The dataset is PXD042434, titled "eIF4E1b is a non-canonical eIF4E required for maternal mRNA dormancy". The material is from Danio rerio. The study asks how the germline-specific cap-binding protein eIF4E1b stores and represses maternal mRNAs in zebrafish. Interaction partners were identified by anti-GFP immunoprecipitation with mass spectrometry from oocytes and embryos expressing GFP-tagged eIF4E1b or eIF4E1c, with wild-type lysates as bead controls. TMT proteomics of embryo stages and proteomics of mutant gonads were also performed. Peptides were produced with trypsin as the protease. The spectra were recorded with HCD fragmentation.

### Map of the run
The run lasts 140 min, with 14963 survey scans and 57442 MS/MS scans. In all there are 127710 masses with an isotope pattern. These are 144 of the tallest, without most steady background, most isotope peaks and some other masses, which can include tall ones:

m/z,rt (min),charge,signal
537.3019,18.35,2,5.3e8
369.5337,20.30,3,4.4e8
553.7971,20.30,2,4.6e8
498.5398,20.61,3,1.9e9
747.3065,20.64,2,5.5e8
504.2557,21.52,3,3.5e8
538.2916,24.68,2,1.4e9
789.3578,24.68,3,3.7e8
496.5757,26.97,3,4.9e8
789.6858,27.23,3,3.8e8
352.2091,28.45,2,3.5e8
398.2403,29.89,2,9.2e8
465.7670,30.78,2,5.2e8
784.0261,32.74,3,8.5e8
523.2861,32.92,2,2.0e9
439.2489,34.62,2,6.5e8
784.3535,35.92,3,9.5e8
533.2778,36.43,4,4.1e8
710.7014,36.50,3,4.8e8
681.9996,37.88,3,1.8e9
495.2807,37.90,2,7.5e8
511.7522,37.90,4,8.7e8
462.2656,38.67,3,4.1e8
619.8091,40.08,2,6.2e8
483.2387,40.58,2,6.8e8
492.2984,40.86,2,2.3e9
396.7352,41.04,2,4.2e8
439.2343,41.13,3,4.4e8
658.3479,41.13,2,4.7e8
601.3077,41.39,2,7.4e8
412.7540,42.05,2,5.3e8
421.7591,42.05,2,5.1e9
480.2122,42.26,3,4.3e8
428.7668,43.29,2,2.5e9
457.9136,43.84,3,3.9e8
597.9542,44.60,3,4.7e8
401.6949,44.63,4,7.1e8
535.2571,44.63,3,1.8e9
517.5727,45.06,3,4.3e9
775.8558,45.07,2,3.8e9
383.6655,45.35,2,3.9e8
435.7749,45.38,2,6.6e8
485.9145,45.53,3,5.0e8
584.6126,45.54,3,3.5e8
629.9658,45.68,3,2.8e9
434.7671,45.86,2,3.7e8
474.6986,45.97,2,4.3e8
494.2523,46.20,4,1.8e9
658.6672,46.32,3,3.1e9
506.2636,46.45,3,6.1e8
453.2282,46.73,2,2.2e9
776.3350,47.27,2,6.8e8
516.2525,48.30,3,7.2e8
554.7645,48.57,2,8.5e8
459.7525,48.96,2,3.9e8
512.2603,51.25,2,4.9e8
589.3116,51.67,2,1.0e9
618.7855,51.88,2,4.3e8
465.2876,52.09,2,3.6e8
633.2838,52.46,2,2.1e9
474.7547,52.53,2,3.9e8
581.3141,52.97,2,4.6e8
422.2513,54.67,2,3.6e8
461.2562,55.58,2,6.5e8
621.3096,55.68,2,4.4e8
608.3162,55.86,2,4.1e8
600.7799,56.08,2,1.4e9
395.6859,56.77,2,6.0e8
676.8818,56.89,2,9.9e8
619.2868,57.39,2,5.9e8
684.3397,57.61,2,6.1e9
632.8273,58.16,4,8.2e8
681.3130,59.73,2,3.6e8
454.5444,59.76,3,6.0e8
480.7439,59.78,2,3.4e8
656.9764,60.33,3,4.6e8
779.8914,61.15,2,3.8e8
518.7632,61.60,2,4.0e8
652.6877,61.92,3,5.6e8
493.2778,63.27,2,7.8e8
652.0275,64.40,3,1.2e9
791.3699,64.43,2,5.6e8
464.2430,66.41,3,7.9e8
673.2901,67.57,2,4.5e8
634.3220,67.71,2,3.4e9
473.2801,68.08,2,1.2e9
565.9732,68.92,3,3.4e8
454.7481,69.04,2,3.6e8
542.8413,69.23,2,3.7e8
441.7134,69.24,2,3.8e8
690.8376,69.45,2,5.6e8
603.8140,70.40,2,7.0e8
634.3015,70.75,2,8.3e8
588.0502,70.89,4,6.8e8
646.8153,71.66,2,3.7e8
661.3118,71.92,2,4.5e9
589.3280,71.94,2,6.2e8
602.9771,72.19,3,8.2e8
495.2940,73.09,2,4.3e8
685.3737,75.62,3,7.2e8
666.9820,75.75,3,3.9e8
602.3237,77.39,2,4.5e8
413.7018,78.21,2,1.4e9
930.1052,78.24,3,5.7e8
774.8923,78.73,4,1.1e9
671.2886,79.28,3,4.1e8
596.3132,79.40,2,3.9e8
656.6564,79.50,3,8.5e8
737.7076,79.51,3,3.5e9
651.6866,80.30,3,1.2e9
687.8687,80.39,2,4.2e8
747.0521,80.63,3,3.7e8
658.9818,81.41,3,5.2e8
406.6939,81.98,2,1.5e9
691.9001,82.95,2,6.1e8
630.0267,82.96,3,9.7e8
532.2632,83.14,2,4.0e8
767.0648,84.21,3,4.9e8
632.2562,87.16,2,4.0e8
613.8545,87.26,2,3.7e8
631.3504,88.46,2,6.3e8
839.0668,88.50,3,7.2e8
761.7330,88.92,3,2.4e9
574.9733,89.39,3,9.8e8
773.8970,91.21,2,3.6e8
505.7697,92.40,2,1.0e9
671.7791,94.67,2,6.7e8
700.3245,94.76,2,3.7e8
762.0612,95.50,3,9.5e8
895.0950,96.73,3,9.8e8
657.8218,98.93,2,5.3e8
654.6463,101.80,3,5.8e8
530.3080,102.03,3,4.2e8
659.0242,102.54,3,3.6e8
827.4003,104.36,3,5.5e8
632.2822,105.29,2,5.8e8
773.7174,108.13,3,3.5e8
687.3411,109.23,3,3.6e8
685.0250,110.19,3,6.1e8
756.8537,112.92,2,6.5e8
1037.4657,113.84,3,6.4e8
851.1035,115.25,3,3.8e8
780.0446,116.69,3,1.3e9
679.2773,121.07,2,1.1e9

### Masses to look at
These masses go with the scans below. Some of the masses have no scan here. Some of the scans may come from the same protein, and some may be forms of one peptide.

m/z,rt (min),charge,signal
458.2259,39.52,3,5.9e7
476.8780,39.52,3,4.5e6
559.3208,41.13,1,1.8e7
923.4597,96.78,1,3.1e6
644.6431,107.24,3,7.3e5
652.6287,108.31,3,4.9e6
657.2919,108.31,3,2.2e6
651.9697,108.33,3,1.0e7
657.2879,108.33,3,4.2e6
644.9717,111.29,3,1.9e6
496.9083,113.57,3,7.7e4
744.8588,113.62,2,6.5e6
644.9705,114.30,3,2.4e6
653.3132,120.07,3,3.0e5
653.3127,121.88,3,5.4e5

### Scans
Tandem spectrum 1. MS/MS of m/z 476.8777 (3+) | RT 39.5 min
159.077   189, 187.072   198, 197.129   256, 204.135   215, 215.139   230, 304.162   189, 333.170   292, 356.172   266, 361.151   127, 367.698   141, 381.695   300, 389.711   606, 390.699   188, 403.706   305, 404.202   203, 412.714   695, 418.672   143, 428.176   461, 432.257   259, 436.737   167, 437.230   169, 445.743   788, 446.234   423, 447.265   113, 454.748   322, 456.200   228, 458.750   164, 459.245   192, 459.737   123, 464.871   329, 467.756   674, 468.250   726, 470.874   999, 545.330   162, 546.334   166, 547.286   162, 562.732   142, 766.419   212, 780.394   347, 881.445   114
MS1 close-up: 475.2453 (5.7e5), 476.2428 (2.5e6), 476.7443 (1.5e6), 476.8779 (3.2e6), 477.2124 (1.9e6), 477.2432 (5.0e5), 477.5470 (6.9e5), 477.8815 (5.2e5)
Fragment matches: 432.257 is y3, 547.286 is y4, 215.139 is a2, 470.874 is precursor-H2O+++
Candidates, best first:
1) ELETELEDERK with a calcium ion in place of two protons (+37.947 Da) (unlocalised), very low

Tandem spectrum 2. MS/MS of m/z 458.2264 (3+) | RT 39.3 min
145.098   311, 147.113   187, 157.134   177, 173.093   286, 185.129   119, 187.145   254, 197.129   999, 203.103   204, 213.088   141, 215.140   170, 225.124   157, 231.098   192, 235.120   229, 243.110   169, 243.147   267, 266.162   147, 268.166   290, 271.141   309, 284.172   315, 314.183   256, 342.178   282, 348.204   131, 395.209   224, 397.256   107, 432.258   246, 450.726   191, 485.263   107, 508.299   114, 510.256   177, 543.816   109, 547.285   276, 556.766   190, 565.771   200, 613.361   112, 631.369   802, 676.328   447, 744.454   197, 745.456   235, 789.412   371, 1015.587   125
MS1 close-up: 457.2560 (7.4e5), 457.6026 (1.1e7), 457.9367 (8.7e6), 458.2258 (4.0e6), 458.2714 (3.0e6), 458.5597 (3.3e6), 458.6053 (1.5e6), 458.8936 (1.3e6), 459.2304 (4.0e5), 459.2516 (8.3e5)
Fragment matches: 147.113 is y1, 432.258 is y3, 547.285 is y4, 676.328 is y5, 789.412 is y6, 395.209 is y6++, 510.256 is y8++, 565.771 is y9++, 450.726 is y7-H2O++, 556.766 is y9-H2O++, 225.124 is b2-H2O, 215.140 is a2
Candidates, best first:
1) ELE(-18.01)TELEDERK, low
2) ELETE(-18.01)LEDERK, very low
The site of the modification is ambiguous.

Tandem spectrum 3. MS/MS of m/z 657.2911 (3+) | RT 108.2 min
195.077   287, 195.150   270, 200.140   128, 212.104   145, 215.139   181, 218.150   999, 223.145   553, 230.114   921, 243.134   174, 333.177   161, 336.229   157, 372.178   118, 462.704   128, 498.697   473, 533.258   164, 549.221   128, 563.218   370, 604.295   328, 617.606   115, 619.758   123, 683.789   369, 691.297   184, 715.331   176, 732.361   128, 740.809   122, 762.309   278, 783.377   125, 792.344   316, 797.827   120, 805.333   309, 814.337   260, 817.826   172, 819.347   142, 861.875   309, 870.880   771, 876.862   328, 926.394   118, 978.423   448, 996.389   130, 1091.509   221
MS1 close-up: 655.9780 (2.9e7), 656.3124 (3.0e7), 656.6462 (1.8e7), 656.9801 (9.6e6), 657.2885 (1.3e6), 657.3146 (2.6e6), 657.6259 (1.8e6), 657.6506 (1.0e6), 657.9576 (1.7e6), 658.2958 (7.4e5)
Fragment matches: 218.150 is y2, 333.177 is y3, 533.258 is y5, 604.295 is y6, 732.361 is y7, 814.337 is y14++, 870.880 is y15++, 230.114 is b2, 996.389 is b8, 200.140 is y2-H2O, 715.331 is y7-NH3, 740.809 is y13-H2O++, 805.333 is y14-H2O++, 861.875 is y15-H2O++, 926.394 is y16-NH3++, 212.104 is b2-H2O, 215.139 is internal LE-CO, 243.134 is internal LE, 372.178 is internal LEE
Candidates, best first:
1) TQLEELEDELQAAEDAK, carrying a calcium ion in place of two protons (+37.947 Da) at an undetermined site, high

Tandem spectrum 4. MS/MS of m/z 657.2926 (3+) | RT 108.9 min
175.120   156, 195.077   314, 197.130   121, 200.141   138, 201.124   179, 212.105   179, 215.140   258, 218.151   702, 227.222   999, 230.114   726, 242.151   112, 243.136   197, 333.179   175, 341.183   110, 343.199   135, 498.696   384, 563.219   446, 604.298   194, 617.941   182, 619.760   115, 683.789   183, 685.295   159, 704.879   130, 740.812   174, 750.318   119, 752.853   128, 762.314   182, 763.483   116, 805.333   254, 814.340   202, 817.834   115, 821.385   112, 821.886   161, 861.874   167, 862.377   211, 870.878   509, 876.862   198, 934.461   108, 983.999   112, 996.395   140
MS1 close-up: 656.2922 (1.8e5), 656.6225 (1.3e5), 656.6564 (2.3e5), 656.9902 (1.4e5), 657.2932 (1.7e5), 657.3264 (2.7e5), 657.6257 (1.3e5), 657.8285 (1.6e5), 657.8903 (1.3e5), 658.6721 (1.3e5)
Fragment matches: 218.151 is y2, 333.179 is y3, 604.298 is y6, 685.295 is y12++, 814.340 is y14++, 870.878 is y15++, 230.114 is b2, 343.199 is b3, 996.395 is b8, 200.141 is y2-H2O, 201.124 is y2-NH3, 740.812 is y13-H2O++, 805.333 is y14-H2O++, 861.874 is y15-H2O++, 862.377 is y15-NH3++, 212.105 is b2-H2O, 215.140 is internal LE-CO, 242.151 is internal QL, 243.136 is internal LE
Candidates, best first:
1) TQLEELEDELQAAEDAK with a calcium ion in place of two protons (+37.947 Da); the site is not settled, low

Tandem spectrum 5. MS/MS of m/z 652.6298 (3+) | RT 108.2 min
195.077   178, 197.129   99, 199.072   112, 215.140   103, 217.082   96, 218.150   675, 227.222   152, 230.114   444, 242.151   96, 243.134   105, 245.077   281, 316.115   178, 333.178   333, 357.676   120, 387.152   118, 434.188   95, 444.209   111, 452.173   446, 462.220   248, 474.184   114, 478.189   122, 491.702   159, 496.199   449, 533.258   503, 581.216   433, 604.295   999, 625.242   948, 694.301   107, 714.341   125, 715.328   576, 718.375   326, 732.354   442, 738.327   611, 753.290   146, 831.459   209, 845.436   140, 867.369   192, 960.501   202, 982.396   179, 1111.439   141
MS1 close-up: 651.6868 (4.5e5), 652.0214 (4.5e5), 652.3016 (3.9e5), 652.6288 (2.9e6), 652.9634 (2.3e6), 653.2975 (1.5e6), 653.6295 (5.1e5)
Compared with scan 3, the neutral mass is about 13.98 Da lighter. The peaks in common include that scan's b2, y2, y3, y5, y6 and y7. Shifted by that mass: scan 3's b8 to 982.396.
Fragment matches: 218.150 is y2, 333.178 is y3, 462.220 is y4, 533.258 is y5, 604.295 is y6, 732.354 is y7, 845.436 is y8, 230.114 is b2, 496.199 is b4, 625.242 is b5, 738.327 is b6, 867.369 is b7, 982.396 is b8, 1111.439 is b9, 444.209 is y4-H2O, 714.341 is y7-H2O, 715.328 is y7-NH3, 357.676 is y7-H2O++, 478.189 is b4-H2O, 215.140 is internal EL-CO, 217.082 is internal ED-CO, 242.151 is internal QL, 243.134 is internal EL, 245.077 is internal ED, 316.115 is internal AED, 387.152 is internal AAED
Candidates, best first:
1) TQLEELEDELQAAEDAK + an aluminium ion in place of three protons (+23.958 Da) (site open), high

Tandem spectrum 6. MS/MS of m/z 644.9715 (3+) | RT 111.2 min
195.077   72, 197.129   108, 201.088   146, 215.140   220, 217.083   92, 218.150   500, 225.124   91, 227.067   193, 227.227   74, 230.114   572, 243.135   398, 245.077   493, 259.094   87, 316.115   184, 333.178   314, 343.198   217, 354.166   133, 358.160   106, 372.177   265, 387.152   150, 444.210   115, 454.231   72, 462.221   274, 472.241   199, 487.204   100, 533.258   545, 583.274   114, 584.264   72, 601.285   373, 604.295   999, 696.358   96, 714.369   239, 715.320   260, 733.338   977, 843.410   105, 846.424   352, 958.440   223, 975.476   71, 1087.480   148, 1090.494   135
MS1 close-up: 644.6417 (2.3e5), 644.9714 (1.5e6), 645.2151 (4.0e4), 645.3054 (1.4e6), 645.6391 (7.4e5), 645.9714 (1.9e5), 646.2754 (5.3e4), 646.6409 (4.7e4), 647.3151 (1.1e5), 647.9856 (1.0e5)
Relative to scan 5, the neutral mass is about 22.97 Da lighter. The peaks in common include that scan's b2, y2, y3, y4, y5 and y6.
Fragment matches: 218.150 is y2, 333.178 is y3, 462.221 is y4, 533.258 is y5, 604.295 is y6, 733.338 is y7, 846.424 is y8, 1090.494 is y10, 230.114 is b2, 343.198 is b3, 472.241 is b4, 601.285 is b5, 714.369 is b6, 843.410 is b7, 958.440 is b8, 1087.480 is b9, 444.210 is y4-H2O, 454.231 is b4-H2O, 583.274 is b5-H2O, 584.264 is b5-NH3, 696.358 is b6-H2O, 201.088 is internal Q(+0.98)A, 215.140 is internal LE-CO, 217.083 is internal ED-CO, 225.124 is internal LE-H2O, 227.067 is internal ED-H2O, 243.135 is internal LE, 245.077 is internal ED, 259.094 is internal EE, 316.115 is internal AED, 354.166 is internal LEE-H2O, 358.160 is internal LED, 372.177 is internal LEE, 387.152 is internal AAED, 487.204 is internal ELED
Candidates, best first:
1) TQLEELEDELQ(+0.98)AAEDAK, very high

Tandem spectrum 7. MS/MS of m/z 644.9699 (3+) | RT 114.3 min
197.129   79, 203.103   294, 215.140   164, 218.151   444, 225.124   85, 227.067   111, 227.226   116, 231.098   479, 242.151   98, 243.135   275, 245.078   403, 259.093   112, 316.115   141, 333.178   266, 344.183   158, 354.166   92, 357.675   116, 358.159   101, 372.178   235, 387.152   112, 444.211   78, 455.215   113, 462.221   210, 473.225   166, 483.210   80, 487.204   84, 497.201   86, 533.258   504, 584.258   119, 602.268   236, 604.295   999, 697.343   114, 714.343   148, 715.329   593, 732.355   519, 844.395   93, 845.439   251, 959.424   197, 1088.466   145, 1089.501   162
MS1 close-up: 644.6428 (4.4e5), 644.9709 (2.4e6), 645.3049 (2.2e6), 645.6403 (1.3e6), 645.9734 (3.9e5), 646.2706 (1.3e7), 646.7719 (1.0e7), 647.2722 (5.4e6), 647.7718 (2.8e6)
The same precursor as scan 6, but 3 min later. A modification may sit on another residue here, which would move the fragments between the two sites. Shared peaks include scan 6's y2, y3, y4, y5 and y6.
Fragment matches: 218.151 is y2, 333.178 is y3, 462.221 is y4, 533.258 is y5, 604.295 is y6, 732.355 is y7, 845.439 is y8, 1089.501 is y10, 231.098 is b2, 344.183 is b3, 473.225 is b4, 602.268 is b5, 844.395 is b7, 959.424 is b8, 1088.466 is b9, 444.211 is y4-H2O, 714.343 is y7-H2O, 715.329 is y7-NH3, 357.675 is y7-H2O++, 455.215 is b4-H2O, 584.258 is b5-H2O, 697.343 is b6-H2O, 203.103 is a2, 215.140 is internal Q(+0.98)L-CO, 227.067 is internal ED-H2O, 242.151 is internal LQ, 243.135 is internal Q(+0.98)L, 245.078 is internal ED, 259.093 is internal EE, 316.115 is internal AED, 354.166 is internal Q(+0.98)LE-H2O, 372.178 is internal Q(+0.98)LE, 387.152 is internal AAED, 487.204 is internal ELED
Candidates, best first:
1) TQ(+0.98)LEELEDELQAAEDAK, high

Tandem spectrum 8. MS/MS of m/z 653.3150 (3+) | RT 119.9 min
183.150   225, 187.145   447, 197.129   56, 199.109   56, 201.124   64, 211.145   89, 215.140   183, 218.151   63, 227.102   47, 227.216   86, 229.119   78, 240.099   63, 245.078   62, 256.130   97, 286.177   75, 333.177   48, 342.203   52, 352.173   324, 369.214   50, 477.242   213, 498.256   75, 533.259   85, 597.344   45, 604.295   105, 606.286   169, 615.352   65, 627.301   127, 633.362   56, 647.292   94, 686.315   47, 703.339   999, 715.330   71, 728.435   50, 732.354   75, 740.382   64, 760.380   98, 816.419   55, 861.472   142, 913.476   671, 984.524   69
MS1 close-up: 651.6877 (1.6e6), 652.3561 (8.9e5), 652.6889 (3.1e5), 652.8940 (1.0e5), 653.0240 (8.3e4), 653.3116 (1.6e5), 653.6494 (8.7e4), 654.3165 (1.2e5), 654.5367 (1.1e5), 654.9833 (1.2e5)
Against scan 5, the neutral mass is about 2.06 Da heavier. Shared peaks include scan 5's y2, y3, y5, y6 and y7. Moved by the same mass: that scan's b4 to 498.256, b5 to 627.301, b6 to 740.382.
Fragment matches: 218.151 is y2, 333.177 is y3, 533.259 is y5, 604.295 is y6, 732.354 is y7, 256.130 is b2, 369.214 is b3, 498.256 is b4, 627.301 is b5, 740.382 is b6, 201.124 is y2-NH3, 715.330 is y7-NH3
Candidates, best first:
1) (+26.02)-TQLEELEDELQAAEDAK, high

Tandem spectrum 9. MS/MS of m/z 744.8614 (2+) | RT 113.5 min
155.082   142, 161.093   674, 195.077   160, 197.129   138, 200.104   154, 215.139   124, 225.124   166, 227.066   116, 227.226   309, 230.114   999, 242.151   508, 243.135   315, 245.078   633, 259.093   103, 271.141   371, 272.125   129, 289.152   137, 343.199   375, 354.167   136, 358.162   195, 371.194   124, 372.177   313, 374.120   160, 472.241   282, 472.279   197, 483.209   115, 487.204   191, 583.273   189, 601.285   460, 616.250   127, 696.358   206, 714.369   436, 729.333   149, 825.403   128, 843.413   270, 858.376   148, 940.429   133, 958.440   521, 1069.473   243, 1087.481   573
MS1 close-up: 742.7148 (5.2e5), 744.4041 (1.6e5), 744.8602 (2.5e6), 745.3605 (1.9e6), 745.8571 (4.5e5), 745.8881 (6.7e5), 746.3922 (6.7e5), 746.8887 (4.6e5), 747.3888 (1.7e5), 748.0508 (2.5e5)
Against scan 6, this peptide measures about 444.18 Da lighter. The peaks in common include scan 6's b2, b3, b4, b5, b6, b7, b8 and b9. Shifted by that mass: that scan's y7 to 289.152 (y3 here).
Fragment matches: 161.093 is y2, 289.152 is y3, 230.114 is b2, 343.199 is b3, 472.241 is b4, 601.285 is b5, 714.369 is b6, 843.413 is b7, 958.440 is b8, 1087.481 is b9, 271.141 is y3-H2O, 272.125 is y3-NH3, 583.273 is b5-H2O, 696.358 is b6-H2O, 825.403 is b7-H2O, 940.429 is b8-H2O, 1069.473 is b9-H2O, 200.104 is internal QA, 215.139 is internal LE-CO, 225.124 is internal LE-H2O, 227.066 is internal ED-H2O, 242.151 is internal QL, 243.135 is internal LE, 245.078 is internal ED, 259.093 is internal EE, 354.167 is internal LEE-H2O, 358.162 is internal LED, 371.194 is internal QLE, 372.177 is internal LEE, 374.120 is internal EDE, 487.204 is internal ELED
Candidates, best first:
1) TQLEELEDELQAA, very high

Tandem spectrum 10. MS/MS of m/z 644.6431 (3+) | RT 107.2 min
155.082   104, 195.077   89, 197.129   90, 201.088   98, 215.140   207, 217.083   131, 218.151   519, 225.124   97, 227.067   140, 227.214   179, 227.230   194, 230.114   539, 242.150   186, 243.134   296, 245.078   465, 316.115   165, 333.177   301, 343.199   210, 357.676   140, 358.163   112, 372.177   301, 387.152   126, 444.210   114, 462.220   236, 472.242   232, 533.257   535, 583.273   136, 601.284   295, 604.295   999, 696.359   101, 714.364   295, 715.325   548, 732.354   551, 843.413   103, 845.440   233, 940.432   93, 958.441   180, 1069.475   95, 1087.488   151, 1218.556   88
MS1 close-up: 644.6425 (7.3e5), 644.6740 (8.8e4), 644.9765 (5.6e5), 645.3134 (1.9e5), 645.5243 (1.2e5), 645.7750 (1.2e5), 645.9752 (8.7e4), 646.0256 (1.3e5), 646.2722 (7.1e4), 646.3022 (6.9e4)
Compared with scan 7, the neutral mass is about 0.98 Da lighter. The peaks in common include that scan's y2, y3, y4, y5, y6, y7 and y8. Moved by the same mass: scan 7's b2 to 230.114, b3 to 343.199, b4 to 472.242, b5 to 601.284, b7 to 843.413.
Fragment matches: 218.151 is y2, 333.177 is y3, 462.220 is y4, 533.257 is y5, 604.295 is y6, 732.354 is y7, 845.440 is y8, 1218.556 is y11, 230.114 is b2, 343.199 is b3, 472.242 is b4, 601.284 is b5, 714.364 is b6, 843.413 is b7, 958.441 is b8, 1087.488 is b9, 444.210 is y4-H2O, 715.325 is y7-NH3, 357.676 is y7-H2O++, 583.273 is b5-H2O, 696.359 is b6-H2O, 940.432 is b8-H2O, 1069.475 is b9-H2O, 201.088 is internal AE, 215.140 is internal LE-CO, 217.083 is internal ED-CO, 225.124 is internal LE-H2O, 227.067 is internal ED-H2O, 242.150 is internal QL, 243.134 is internal LE, 245.078 is internal ED, 316.115 is internal AED, 358.163 is internal LED, 372.177 is internal LEE, 387.152 is internal AAED
Candidates, best first:
1) TQLEELEDELQAAEDAK, very high

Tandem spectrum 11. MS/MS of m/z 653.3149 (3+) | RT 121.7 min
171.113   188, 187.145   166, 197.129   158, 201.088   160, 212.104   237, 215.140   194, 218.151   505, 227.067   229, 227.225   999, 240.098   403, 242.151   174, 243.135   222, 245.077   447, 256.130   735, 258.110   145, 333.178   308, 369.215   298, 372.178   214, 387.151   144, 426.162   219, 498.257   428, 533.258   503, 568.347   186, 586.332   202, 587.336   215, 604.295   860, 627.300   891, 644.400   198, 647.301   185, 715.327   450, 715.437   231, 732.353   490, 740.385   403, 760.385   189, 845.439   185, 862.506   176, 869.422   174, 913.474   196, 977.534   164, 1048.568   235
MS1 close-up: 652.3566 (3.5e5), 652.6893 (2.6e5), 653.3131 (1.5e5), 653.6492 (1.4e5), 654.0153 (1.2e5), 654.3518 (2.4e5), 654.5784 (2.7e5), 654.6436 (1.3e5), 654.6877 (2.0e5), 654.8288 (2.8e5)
The same precursor as scan 8, but 2 min later. Recurring here: scan 8's b4, b5, b6, y2, y3, y5, y6 and y7.
Fragment matches: 218.151 is y2, 333.178 is y3, 533.258 is y5, 604.295 is y6, 732.353 is y7, 845.439 is y8, 256.130 is b2, 369.215 is b3, 498.257 is b4, 627.300 is b5, 740.385 is b6, 869.422 is b7, 715.327 is y7-NH3, 201.088 is internal AE, 215.140 is internal LE-CO, 227.067 is internal ED-H2O, 242.151 is internal QL, 243.135 is internal LE, 245.077 is internal ED, 372.178 is internal LEE, 387.151 is internal AAED
Candidates, best first:
1) (+26.02)-TQLEELEDELQAAEDAK, high

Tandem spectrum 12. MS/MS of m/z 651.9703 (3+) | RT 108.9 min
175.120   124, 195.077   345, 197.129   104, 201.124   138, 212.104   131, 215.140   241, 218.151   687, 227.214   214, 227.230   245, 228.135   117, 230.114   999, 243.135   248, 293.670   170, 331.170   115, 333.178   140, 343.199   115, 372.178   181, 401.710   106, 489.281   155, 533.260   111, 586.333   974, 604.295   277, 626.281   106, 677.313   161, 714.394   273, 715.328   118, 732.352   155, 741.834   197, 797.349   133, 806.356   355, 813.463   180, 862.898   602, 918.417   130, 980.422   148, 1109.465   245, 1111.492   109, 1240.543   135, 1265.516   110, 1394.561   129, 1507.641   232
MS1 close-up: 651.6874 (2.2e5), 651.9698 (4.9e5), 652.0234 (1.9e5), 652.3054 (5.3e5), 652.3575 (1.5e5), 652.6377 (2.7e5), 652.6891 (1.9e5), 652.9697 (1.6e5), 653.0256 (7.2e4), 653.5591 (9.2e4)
Against scan 10, the neutral mass is about 21.98 Da heavier. Shared peaks include that scan's b2, b3, y2, y3, y5, y6 and y7. Moved by the same mass: that scan's b9 to 1109.465, y11 to 1240.543.
Fragment matches: 218.151 is y2, 333.178 is y3, 533.260 is y5, 604.295 is y6, 732.352 is y7, 1111.492 is y10, 1240.543 is y11, 677.313 is y12++, 741.834 is y13++, 806.356 is y14++, 862.898 is y15++, 230.114 is b2, 343.199 is b3, 1109.465 is b9, 201.124 is y2-NH3, 715.328 is y7-NH3, 797.349 is y14-H2O++, 918.417 is y16-NH3++, 212.104 is b2-H2O, 215.140 is internal LE-CO, 243.135 is internal LE, 372.178 is internal LEE
Candidates, best first:
1) TQLEELEDELQAAEDAK with a sodium ion in place of a proton (+21.982 Da) (unlocalised), high

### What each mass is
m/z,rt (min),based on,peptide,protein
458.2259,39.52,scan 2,ELE(-18.01)TELEDERK (site uncertain),myh11a
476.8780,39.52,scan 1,ELETELEDERK with a calcium ion in place of two protons (+37.947 Da); the site is not settled (only a guess),"myh11a, if the peptide is right"
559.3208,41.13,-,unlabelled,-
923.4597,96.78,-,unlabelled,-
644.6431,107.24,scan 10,TQLEELEDELQAAEDAK,myh11a
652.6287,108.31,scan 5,TQLEELEDELQAAEDAK with an aluminium ion in place of three protons (+23.958 Da) (unlocalised),myh11a
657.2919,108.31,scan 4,"TQLEELEDELQAAEDAK plus a calcium ion in place of two protons (+37.947 Da), site not determined (only a guess)","myh11a, if the peptide is right"
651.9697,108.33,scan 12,TQLEELEDELQAAEDAK + a sodium ion in place of a proton (+21.982 Da) (site open),myh11a
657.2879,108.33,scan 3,"TQLEELEDELQAAEDAK plus a calcium ion in place of two protons (+37.947 Da), site not determined",myh11a
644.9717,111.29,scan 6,TQLEELEDELQ(+0.98)AAEDAK,myh11a
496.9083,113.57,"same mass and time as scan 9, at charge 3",TQLEELEDELQAA,myh11a
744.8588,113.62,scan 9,TQLEELEDELQAA,myh11a
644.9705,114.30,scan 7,TQ(+0.98)LEELEDELQAAEDAK,myh11a
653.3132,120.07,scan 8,(+26.02)-TQLEELEDELQAAEDAK,myh11a
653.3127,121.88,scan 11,(+26.02)-TQLEELEDELQAAEDAK,myh11a

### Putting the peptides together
- Scans 2, 3, 5, 6, 7, 8, 9, 10, 11 and 12: 3 peptides of Myosin-11a isoform X1 (myh11a, A0A8M9QFE6). These scans cover residues 1553-1569 and 1607-1617 of its 1983 residues. Scans 1 and 4 may belong here too.